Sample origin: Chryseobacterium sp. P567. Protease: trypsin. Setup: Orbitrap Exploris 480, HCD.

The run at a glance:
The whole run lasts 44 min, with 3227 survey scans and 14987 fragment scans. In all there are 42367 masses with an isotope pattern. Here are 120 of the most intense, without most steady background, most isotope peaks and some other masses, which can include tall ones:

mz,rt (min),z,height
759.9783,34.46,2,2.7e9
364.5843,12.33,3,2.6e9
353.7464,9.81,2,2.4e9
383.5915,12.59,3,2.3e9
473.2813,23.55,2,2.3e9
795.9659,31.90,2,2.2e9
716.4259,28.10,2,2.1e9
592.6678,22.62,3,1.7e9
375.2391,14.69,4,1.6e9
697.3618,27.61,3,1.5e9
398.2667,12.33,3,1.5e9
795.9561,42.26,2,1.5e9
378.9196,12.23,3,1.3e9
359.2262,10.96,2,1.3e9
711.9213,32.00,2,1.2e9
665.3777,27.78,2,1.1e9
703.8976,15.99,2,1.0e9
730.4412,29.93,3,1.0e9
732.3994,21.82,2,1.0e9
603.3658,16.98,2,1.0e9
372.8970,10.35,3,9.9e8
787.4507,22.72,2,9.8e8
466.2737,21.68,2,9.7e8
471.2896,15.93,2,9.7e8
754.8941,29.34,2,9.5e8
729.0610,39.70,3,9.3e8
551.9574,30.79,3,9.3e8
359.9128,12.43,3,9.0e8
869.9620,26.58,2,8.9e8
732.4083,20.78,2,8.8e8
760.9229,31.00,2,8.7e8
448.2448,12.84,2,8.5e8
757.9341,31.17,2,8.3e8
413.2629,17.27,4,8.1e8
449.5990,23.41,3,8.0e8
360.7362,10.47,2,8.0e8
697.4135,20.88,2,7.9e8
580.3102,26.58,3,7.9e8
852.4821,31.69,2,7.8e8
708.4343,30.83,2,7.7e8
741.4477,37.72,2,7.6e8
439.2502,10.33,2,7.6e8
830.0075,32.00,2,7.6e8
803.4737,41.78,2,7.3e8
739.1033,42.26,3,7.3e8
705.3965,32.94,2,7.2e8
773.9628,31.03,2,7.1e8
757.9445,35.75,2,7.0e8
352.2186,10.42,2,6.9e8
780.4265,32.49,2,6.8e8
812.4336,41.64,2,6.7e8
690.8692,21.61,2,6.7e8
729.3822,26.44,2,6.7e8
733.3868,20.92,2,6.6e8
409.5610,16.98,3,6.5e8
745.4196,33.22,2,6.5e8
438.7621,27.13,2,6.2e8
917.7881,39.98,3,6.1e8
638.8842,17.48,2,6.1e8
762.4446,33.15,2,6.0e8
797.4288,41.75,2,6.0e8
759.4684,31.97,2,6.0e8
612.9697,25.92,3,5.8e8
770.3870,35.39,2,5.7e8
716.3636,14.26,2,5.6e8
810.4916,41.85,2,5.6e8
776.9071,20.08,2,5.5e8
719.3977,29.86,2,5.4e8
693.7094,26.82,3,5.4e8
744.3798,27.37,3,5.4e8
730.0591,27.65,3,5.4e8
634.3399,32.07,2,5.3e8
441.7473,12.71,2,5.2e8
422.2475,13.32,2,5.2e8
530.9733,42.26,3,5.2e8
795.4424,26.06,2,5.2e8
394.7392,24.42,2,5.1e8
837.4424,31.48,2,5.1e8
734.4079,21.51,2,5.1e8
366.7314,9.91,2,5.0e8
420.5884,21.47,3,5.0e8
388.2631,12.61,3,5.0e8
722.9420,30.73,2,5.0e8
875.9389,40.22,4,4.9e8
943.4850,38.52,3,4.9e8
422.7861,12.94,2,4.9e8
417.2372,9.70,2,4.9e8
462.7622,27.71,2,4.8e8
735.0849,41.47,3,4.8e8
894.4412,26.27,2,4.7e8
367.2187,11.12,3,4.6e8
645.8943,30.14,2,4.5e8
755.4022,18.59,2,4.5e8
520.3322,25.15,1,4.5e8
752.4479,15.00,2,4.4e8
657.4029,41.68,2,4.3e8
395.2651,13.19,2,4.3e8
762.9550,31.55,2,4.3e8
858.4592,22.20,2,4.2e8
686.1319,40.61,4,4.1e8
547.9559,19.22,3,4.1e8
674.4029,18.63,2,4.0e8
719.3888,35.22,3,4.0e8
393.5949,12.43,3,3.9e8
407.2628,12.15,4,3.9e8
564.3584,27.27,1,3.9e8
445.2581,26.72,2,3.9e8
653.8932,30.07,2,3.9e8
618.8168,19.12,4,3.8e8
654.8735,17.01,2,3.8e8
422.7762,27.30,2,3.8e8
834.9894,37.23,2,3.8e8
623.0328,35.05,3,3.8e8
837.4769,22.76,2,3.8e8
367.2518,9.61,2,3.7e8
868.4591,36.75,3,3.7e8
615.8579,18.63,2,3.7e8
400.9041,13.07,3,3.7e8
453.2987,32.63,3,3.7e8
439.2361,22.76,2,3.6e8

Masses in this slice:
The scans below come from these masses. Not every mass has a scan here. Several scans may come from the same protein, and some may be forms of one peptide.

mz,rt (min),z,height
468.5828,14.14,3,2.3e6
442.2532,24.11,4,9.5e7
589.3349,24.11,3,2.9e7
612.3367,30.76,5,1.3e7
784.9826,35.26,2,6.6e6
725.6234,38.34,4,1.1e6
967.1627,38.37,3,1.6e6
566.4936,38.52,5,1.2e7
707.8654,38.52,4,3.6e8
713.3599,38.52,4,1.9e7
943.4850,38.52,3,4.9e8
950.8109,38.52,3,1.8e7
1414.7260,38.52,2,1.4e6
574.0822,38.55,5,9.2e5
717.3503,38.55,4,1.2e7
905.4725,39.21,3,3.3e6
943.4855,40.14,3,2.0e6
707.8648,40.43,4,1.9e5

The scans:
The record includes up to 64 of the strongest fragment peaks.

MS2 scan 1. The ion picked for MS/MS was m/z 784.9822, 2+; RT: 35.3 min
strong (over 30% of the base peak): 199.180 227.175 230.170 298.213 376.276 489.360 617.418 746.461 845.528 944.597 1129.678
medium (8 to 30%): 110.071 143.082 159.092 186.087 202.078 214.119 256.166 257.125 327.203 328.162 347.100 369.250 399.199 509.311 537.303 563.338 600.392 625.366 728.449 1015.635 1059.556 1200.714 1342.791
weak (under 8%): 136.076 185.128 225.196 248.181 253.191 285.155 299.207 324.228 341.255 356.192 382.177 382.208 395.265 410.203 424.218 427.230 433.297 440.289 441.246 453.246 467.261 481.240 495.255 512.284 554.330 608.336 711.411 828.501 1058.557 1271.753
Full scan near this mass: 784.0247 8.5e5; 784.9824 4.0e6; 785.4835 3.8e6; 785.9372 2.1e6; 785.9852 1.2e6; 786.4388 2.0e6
Assignments: y1 +K[TMT6plex] (376.276) | y2 +L (489.360) | y3 +Q (617.418) | y4 +E (746.461) | y5 +V (845.528) | y6 +V (944.597) | y7 +A (1015.635) | y8 +N (1129.678) | y9 +A (1200.714) | y10 +A (1271.753) | y11 +A (1342.791) | b2 +LI (227.175) | b3 +A (298.213) | b4 +A (369.250) | b5 +A (440.289) | b6 +N (554.330) | b7 +A (625.366) | y3-NH3 (600.392) | y4-H2O (728.449) | y5-NH3 (828.501) | b6-NH3 (537.303) | b7-NH3 (608.336) | a2 (199.180) | a4 (341.255) | int(AA) (143.082) | int(IA) (185.128) | int(AN) (186.087) | int(AAA) (214.119) | int(IAA) (256.166) | int(AAN) (257.125) | int(NAV) (285.155) | int(IAAA) (327.203) | int(AAAN) (328.162) | int(ANAV) (356.192) | intact tag (230.170)
Best hit: LIAAANAVVEQLK[TMT6plex]
Confidence: 99%
Alternative assignments: nothing close
Source protein: Large ribosomal subunit protein bL9 (rplI, A0A411DL22, Chryseobacterium indologenes)

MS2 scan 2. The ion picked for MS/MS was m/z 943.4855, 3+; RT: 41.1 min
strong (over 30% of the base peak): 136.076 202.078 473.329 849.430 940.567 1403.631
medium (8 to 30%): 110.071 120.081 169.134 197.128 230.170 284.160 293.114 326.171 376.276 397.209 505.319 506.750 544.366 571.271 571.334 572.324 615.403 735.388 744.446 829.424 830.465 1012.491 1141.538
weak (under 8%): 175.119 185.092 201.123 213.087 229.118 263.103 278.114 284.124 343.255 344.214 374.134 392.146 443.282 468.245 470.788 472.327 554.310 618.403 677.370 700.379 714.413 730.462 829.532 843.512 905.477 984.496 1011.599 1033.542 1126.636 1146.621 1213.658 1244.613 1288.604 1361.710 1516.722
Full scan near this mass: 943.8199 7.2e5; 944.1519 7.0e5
Assignments: y1 +K[TMT6plex] (376.276) | y2 +P (473.329) | y3 +A (544.366) | y4 +A (615.403) | y5 +E (744.446) | y6 +V (843.512) | y7 +P (940.567) | y7 2+ (470.788) | y8 +A (1011.599) | y9 +D (1126.636) | y10 +S (1213.658) | b1 +[TMT6plex]-N (344.214) | b2 +V (443.282) | b3 +E (572.324) | b4 +Y (735.388) | b5 +N (849.430) | b6 +Y (1012.491) | b7 +E (1141.538) | b8 +F (1288.604) | b9 +D (1403.631) | b10 +I (1516.722) | b3-H2O (554.310) | a6 (984.496) | int(PV-CO) (169.134) | int(PV) (197.128) | int(VE-CO) (201.123) | int(VE) (229.118) | int(FD) (263.103) | int(YN) (278.114) | int(DAP) (284.124) | int(EY) (293.114) | int(PVE) (326.171) | int(EFD-H2O) (374.134) | int(EFD) (392.146) | int(APVE) (397.209) | int(PVEAA) (468.245) | imm(F) (120.081) | imm(Y) (136.076) | intact tag (230.170)
Best hit: [TMT6plex]-NVEYNYEFDIVSDAPVEAAPK[TMT6plex]
Confidence: 99%
Alternative assignments: nothing close
Source protein: Large ribosomal subunit protein bL9 (rplI, A0A411DL22, Chryseobacterium indologenes)

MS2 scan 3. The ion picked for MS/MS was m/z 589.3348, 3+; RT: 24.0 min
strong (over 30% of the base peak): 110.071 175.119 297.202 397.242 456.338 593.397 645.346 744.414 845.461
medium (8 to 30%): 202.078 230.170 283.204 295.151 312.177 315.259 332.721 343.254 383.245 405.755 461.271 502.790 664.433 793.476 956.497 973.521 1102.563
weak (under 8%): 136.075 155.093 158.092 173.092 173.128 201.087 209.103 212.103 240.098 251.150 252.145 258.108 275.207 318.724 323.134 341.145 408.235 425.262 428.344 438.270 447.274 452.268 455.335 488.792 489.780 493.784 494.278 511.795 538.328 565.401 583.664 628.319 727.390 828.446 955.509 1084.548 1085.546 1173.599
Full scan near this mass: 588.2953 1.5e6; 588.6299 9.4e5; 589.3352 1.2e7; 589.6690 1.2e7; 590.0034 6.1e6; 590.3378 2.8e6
Assignments: y1 +R (175.119) | y2 +H (312.177) | y3 +I (425.262) | y5 +GY (645.346) | y6 +V (744.414) | y7 +T (845.461) | y8 +Q (973.521) | y9 +E (1102.563) | y10 +A (1173.599) | b1 +[TMT6plex]-I (343.254) | b2 +L (456.338) | b3 +H (593.397) | b3 2+ (297.202) | b4 +A (664.433) | b4 2+ (332.721) | b5 +E (793.476) | b5 2+ (397.242) | b6 2+ +Q (461.271) | b7 2+ +T (511.795) | y1-NH3 (158.092) | y2-NH3 (295.151) | y3-NH3 (408.235) | y5-NH3 (628.319) | y6-NH3 (727.390) | y8-H2O (955.509) | y8-NH3 (956.497) | y9-H2O (1084.548) | y9-NH3 (1085.546) | b6-H2O 2+ (452.268) | b7-H2O 2+ (502.790) | a1 (315.259) | a2 (428.344) | a3 (565.401) | precursor-NH3 3+ (583.664) | int(AE-CO) (173.092) | int(AE) (201.087) | int(HA) (209.103) | int(EQ-H2O) (240.098) | int(LH) (251.150) | int(EQ) (258.108) | imm(H) (110.071) | imm(Y) (136.075) | intact tag (230.170)
Best hit: [TMT6plex]-ILHAEQTVGYIHR
Confidence: 99%
Alternative assignments: nothing close
Source protein: NADH-quinone oxidoreductase subunit D (nuoD, A0A411DPH3, Chryseobacterium indologenes)

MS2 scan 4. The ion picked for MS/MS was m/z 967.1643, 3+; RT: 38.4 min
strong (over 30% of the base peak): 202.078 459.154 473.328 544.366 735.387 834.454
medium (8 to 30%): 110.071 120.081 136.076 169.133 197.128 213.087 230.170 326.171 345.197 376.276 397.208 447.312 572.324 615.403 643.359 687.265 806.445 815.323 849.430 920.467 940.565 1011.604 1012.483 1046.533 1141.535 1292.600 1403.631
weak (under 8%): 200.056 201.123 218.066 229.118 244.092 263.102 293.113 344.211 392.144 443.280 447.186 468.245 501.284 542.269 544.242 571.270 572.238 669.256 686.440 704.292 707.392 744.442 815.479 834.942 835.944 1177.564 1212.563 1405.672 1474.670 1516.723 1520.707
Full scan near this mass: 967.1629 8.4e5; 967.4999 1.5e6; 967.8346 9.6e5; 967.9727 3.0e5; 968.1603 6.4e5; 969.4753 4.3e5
Assignments: y1 +K[TMT6plex] (376.276) | y2 +A (447.312) | y3 +P (544.366) | y4 +A (615.403) | y5 +A (686.440) | y6 +E (815.479) | y8 +PV (1011.604) | y14 2+ (806.445) | b1 +[TMT6plex]-N (344.211) | b2 +V (443.280) | b3 +E (572.324) | b4 +Y (735.387) | b5 +N (849.430) | b7 +YE (1141.535) | b9 +FD (1403.631) | b10 +I (1516.723) | a4 (707.392) | int(PVE) (326.171) | int(EFD) (392.144) | int(APVE) (397.208) | int(PVEAA) (468.245) | imm(F) (120.081) | imm(Y) (136.076) | intact tag (230.170)
Best hit: [TMT6plex]-NVEYNYEFDIVSDAPVEAAPAK[TMT6plex]
Confidence: 99%
Alternative assignments: nothing close
Source protein: a variant or close relative of Large ribosomal subunit protein bL9 (rplI, A0A411DL22, Chryseobacterium indologenes)

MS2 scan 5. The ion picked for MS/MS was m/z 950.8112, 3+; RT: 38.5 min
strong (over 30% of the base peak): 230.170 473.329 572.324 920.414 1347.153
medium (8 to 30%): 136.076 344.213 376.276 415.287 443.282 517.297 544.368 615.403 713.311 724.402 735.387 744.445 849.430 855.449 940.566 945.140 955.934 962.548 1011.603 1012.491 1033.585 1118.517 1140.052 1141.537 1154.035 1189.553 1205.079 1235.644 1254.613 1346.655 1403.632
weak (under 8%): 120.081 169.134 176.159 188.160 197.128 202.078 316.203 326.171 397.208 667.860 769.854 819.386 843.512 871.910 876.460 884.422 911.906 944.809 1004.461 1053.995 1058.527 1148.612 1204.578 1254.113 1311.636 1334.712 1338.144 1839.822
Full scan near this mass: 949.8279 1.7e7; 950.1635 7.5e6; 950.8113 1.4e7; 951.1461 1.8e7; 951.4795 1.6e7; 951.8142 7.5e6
Against scan 2, the neutral mass is about 21.98 Da heavier. Recurring here: that scan's y1, y2, y3, y4, y5, y6, y7 and y8. Shifted by that mass: that scan's y9 to 1148.612, y10 to 1235.644.
Assignments: y1 +K[TMT6plex] (376.276) | y2 +P (473.329) | y3 +A (544.368) | y4 +A (615.403) | y5 +E (744.445) | y6 +V (843.512) | y7 +P (940.566) | y8 +A (1011.603) | y9 +D[Cation:Na] (1148.612) | y10 +S (1235.644) | y11 +V (1334.712) | y11 2+ (667.860) | y12 2+ +I (724.402) | y14 2+ +FD (855.449) | y17 2+ +NYE (1058.527) | y18 2+ +Y (1140.052) | y19 2+ +E (1204.578) | y20 2+ +V (1254.113) | b1 +[TMT6plex]-N (344.213) | b2 +V (443.282) | b3 +E (572.324) | b4 +Y (735.387) | b5 +N (849.430) | b6 +Y (1012.491) | b7 +E (1141.537) | b9 +FD (1403.632) | b13 (1839.822) | a2 (415.287) | precursor-H2O 3+ (944.809) | precursor-NH3 3+ (945.140) | int(PV-CO) (169.134) | int(PV) (197.128) | int(PVE) (326.171) | int(APVE) (397.208) | imm(F) (120.081) | imm(Y) (136.076) | intact tag (230.170) | y19 2+ isotope (1205.079) | y20 2+ isotope (1254.613)
Best hit: [TMT6plex]-NVEYNYEFDIVSDAPVEAAPK[TMT6plex] with a sodium ion in place of a proton (+21.982 Da); the site is not settled
Confidence: 90%
Alternative assignments: nothing close
Source protein: Large ribosomal subunit protein bL9 (rplI, A0A411DL22, Chryseobacterium indologenes)

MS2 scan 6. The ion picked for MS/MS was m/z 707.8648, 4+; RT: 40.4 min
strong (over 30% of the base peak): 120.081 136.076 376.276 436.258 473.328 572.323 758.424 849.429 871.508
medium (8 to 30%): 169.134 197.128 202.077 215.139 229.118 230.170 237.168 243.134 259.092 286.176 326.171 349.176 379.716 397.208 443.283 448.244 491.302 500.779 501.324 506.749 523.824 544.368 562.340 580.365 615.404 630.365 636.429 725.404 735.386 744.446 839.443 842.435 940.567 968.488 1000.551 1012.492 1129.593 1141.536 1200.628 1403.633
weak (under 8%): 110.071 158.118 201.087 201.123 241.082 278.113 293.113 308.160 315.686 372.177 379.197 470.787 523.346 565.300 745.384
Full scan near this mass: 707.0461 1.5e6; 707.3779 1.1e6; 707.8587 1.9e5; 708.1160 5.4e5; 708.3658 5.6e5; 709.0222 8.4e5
The same neutral mass as scan 2, in a different charge state. Recurring here: scan 2's b9, y1, y2, y3, y4, y5, y7 and y7 2+.
Assignments: y1 +K[TMT6plex] (376.276) | y2 +P (473.328) | y2 2+ (237.168) | y3 +A (544.368) | y4 +A (615.404) | y5 +E (744.446) | y7 +PV (940.567) | y7 2+ (470.787) | b2 +[TMT6plex]-NV (443.283) | b3 +E (572.323) | b4 +Y (735.386) | b5 +N (849.429) | b6 +Y (1012.492) | b7 +E (1141.536) | b9 +FD (1403.633) | int(PVE-H2O) (308.160) | int(PVE) (326.171) | int(APVE) (397.208) | int(PVEAAP) (565.300) | imm(F) (120.081) | imm(Y) (136.076) | intact tag (230.170)
Best hit: [TMT6plex]-NVEYNYEFDIVSDAPVEAAPK[TMT6plex]
Confidence: 99%
Alternative assignments: nothing close
Source protein: Large ribosomal subunit protein bL9 (rplI, A0A411DL22, Chryseobacterium indologenes)

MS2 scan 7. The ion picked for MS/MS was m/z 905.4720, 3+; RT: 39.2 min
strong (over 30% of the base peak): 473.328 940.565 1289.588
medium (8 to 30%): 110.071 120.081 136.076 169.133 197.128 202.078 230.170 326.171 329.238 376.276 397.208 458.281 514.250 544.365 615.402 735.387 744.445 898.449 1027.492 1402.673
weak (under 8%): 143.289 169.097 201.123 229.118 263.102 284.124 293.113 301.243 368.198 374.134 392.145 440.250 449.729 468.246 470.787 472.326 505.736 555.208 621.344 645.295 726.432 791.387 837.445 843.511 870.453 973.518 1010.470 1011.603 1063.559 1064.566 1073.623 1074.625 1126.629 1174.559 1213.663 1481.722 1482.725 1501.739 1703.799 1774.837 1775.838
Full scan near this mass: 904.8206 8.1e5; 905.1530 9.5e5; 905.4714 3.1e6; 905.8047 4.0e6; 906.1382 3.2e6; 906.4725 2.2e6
Relative to scan 6, this peptide measures about 114.04 Da lighter. The peaks in common include that scan's y1, y2, y3, y4, y5, y7 and y7 2+. Moved by the same mass: that scan's b2 to 329.238 (b1 here), b3 to 458.281 (b2 here), b4 to 621.344 (b3 here), b5 to 735.387 (b4 here), b6 to 898.449 (b5 here).
Assignments: y1 +K[TMT6plex] (376.276) | y2 +P (473.328) | y3 +A (544.365) | y4 +A (615.402) | y5 +E (744.445) | y6 +V (843.511) | y7 +P (940.565) | y7 2+ (470.787) | y8 +A (1011.603) | y9 +D (1126.629) | y10 +S (1213.663) | b1 +[TMT6plex]-V (329.238) | b2 +E (458.281) | b3 +Y (621.344) | b4 +N (735.387) | b5 +Y (898.449) | b6 +E (1027.492) | b7 +F (1174.559) | b8 +D (1289.588) | b9 +I (1402.673) | b10 +V (1501.739) | b12 +SD (1703.799) | b13 +A (1774.837) | y5-H2O (726.432) | b6-NH3 (1010.470) | a1 (301.243) | a5 (870.453) | int(AP) (169.097) | int(PV-CO) (169.133) | int(PV) (197.128) | int(DI-CO) (201.123) | int(DI) (229.118) | int(FD) (263.102) | int(DAP) (284.124) | int(EY) (293.113) | int(PVE) (326.171) | int(EFD-H2O) (374.134) | int(EFD) (392.145) | int(APVE) (397.208) | int(PVEAA) (468.246) | int(YEFD) (555.208) | imm(F) (120.081) | imm(Y) (136.076) | intact tag (230.170) | b13 isotope (1775.838)
Best hit: [TMT6plex]-VEYNYEFDIVSDAPVEAAPK[TMT6plex]
Confidence: 99%
Alternative assignments: nothing close
Source protein: Large ribosomal subunit protein bL9 (rplI, A0A411DL22, Chryseobacterium indologenes)

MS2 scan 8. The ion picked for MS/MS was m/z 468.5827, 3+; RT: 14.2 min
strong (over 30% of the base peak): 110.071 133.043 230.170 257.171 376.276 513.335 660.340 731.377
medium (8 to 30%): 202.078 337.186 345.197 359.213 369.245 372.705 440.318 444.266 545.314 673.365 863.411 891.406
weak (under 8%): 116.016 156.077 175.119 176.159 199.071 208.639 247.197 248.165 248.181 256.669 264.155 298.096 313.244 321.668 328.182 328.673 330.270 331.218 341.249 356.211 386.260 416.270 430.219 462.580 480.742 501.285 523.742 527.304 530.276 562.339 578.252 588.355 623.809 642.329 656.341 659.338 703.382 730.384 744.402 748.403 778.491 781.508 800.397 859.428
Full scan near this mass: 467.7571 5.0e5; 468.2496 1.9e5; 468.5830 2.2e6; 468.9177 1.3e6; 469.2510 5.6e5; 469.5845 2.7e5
Assignments: y1 +K[TMT6plex] (376.276) | y2 +H (513.335) | y2 2+ (257.171) | y3 +C[Carbamidomethyl] (673.365) | y3 2+ (337.186) | y4 +A (744.402) | y4 2+ (372.705) | y5 +D (859.428) | y5 2+ (430.219) | y6 2+ +T (480.742) | y7 2+ +V (530.276) | b1 +[TMT6plex]-D (345.197) | b2 +V (444.266) | b3 +T (545.314) | b4 +D (660.340) | b5 +A (731.377) | b6 +C[Carbamidomethyl] (891.406) | y3-NH3 (656.341) | y3-NH3 2+ (328.673) | b3-H2O (527.304) | b4-H2O (642.329) | a2 (416.270) | a5 (703.382) | a6 (863.411) | precursor-H2O 3+ (462.580) | int(C[Carbamidomethyl]H) (298.096) | imm(H) (110.071) | imm(C(cam)) (133.043) | intact tag (230.170)
Best hit: [TMT6plex]-DVTDAC[Carbamidomethyl]HK[TMT6plex]
Confidence: 99%
Alternative assignments: nothing close
Source protein: a variant or close relative of Fumarate hydratase class I (AOB46_09875, A0A0N0ZW58, Chryseobacterium indologenes)

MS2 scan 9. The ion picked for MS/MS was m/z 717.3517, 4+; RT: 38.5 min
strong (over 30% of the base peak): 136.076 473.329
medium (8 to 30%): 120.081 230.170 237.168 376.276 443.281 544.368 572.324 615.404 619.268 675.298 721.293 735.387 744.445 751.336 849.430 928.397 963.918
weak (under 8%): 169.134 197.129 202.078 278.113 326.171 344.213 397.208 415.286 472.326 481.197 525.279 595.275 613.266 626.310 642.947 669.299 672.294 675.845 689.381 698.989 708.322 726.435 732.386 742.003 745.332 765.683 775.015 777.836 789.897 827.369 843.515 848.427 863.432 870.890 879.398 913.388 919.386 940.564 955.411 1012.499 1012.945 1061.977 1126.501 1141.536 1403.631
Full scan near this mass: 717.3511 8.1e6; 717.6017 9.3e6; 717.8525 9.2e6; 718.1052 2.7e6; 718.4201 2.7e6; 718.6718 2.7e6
Against scan 2, this peptide measures about 37.94 Da heavier. The peaks in common include that scan's b9, y1, y2, y3, y4, y5, y6 and y7.
Assignments: y1 +K[TMT6plex] (376.276) | y2 +P (473.329) | y2 2+ (237.168) | y3 +A (544.368) | y4 +A (615.404) | y5 +E (744.445) | y6 +V (843.515) | y7 +P (940.564) | y10 2+ +SD[Cation:Ca]A (626.310) | y11 2+ +V (675.845) | y12 2+ +I (732.386) | y13 2+ +D (789.897) | y14 2+ +F (863.432) | b1 +[TMT6plex]-N (344.213) | b2 +V (443.281) | b3 +E (572.324) | b4 +Y (735.387) | b5 +N (849.430) | b6 +Y (1012.499) | b7 +E (1141.536) | b9 +FD (1403.631) | y5-H2O (726.435) | a2 (415.286) | int(PV-CO) (169.134) | int(PV) (197.129) | int(YN) (278.113) | int(PVE) (326.171) | int(APVE) (397.208) | imm(F) (120.081) | imm(Y) (136.076) | intact tag (230.170)
Best hit: [TMT6plex]-NVEYNYEFDIVSDAPVEAAPK[TMT6plex] plus a calcium ion in place of two protons (+37.947 Da), site not determined
Confidence: 90%
Alternative assignments: nothing close
Source protein: Large ribosomal subunit protein bL9 (rplI, A0A411DL22, Chryseobacterium indologenes)

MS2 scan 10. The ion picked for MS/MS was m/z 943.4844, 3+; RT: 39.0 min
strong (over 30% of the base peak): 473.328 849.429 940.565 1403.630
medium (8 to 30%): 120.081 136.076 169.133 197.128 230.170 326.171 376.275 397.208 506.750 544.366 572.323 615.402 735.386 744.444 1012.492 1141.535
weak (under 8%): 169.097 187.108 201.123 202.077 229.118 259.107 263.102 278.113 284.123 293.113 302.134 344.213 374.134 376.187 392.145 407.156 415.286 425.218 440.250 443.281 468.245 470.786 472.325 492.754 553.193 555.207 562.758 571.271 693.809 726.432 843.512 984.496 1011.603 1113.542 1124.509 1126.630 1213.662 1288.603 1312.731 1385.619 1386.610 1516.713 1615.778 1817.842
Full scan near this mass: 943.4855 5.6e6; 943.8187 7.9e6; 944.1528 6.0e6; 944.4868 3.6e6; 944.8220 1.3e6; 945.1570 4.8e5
The same neutral mass as scan 6, at another charge. Recurring here: scan 6's b9, y1, y2, y3, y4, y5, y7 and y7 2+.
Assignments: y1 +K[TMT6plex] (376.275) | y2 +P (473.328) | y3 +A (544.366) | y4 +A (615.402) | y5 +E (744.444) | y6 +V (843.512) | y7 +P (940.565) | y7 2+ (470.786) | y8 +A (1011.603) | y9 +D (1126.630) | y10 +S (1213.662) | y11 +V (1312.731) | b1 +[TMT6plex]-N (344.213) | b2 +V (443.281) | b3 +E (572.323) | b4 +Y (735.386) | b5 +N (849.429) | b6 +Y (1012.492) | b7 +E (1141.535) | b8 +F (1288.603) | b9 +D (1403.630) | b10 +I (1516.713) | b11 +V (1615.778) | b13 +SD (1817.842) | y5-H2O (726.432) | b7-NH3 (1124.509) | b9-H2O (1385.619) | b9-NH3 (1386.610) | a2 (415.286) | a6 (984.496) | a7 (1113.542) | int(AP) (169.097) | int(PV-CO) (169.133) | int(VS) (187.108) | int(PV) (197.128) | int(VE-CO) (201.123) | int(VE) (229.118) | int(FD) (263.102) | int(YN) (278.113) | int(DAP) (284.123) | int(EY) (293.113) | int(VSD) (302.134) | int(PVE) (326.171) | int(EFD-H2O) (374.134) | int(FDI) (376.187) | int(EFD) (392.145) | int(APVE) (397.208) | int(EYN) (407.156) | int(PVEAA) (468.245) | int(YEFD) (555.207) | imm(F) (120.081) | imm(Y) (136.076) | intact tag (230.170)
Best hit: [TMT6plex]-NVEYNYEFDIVSDAPVEAAPK[TMT6plex]
Confidence: 99%
Alternative assignments: nothing close
Source protein: Large ribosomal subunit protein bL9 (rplI, A0A411DL22, Chryseobacterium indologenes)

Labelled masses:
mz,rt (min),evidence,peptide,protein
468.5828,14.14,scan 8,[TMT6plex]-DVTDAC[Carbamidomethyl]HK[TMT6plex],a variant or close relative of Fumarate hydratase class I (A0A0N0ZW58)
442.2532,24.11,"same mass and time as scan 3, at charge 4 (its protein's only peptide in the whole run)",[TMT6plex]-ILHAEQTVGYIHR,nuoD (rests on one peptide)
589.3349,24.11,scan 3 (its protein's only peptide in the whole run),[TMT6plex]-ILHAEQTVGYIHR,nuoD (rests on one peptide)
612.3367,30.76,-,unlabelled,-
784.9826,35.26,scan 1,LIAAANAVVEQLK[TMT6plex],rplI
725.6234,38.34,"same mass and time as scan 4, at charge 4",[TMT6plex]-NVEYNYEFDIVSDAPVEAAPAK[TMT6plex],a variant or close relative of rplI
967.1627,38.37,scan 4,[TMT6plex]-NVEYNYEFDIVSDAPVEAAPAK[TMT6plex],a variant or close relative of rplI
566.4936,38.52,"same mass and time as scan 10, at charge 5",[TMT6plex]-NVEYNYEFDIVSDAPVEAAPK[TMT6plex],rplI
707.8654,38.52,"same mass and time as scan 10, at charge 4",[TMT6plex]-NVEYNYEFDIVSDAPVEAAPK[TMT6plex],rplI
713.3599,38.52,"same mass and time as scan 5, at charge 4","[TMT6plex]-NVEYNYEFDIVSDAPVEAAPK[TMT6plex], carrying a sodium ion in place of a proton (+21.982 Da) at an undetermined site",rplI
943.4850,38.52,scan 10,[TMT6plex]-NVEYNYEFDIVSDAPVEAAPK[TMT6plex],rplI
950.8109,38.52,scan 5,[TMT6plex]-NVEYNYEFDIVSDAPVEAAPK[TMT6plex] with a sodium ion in place of a proton (+21.982 Da); the site is not settled,rplI
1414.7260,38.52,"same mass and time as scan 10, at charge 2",[TMT6plex]-NVEYNYEFDIVSDAPVEAAPK[TMT6plex],rplI
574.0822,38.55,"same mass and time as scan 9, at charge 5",[TMT6plex]-NVEYNYEFDIVSDAPVEAAPK[TMT6plex] with a calcium ion in place of two protons (+37.947 Da); the site is not settled,rplI
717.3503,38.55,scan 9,"[TMT6plex]-NVEYNYEFDIVSDAPVEAAPK[TMT6plex] and a calcium ion in place of two protons (+37.947 Da), position not fixed by the fragments",rplI
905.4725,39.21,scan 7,[TMT6plex]-VEYNYEFDIVSDAPVEAAPK[TMT6plex],rplI
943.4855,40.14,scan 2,[TMT6plex]-NVEYNYEFDIVSDAPVEAAPK[TMT6plex],rplI
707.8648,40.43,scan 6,[TMT6plex]-NVEYNYEFDIVSDAPVEAAPK[TMT6plex],rplI

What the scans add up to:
- Scans 1, 2, 4, 5, 6, 7, 9 and 10: 4 peptides of Large ribosomal subunit protein bL9 (rplI, A0A411DL22, Chryseobacterium indologenes) or of its close relatives.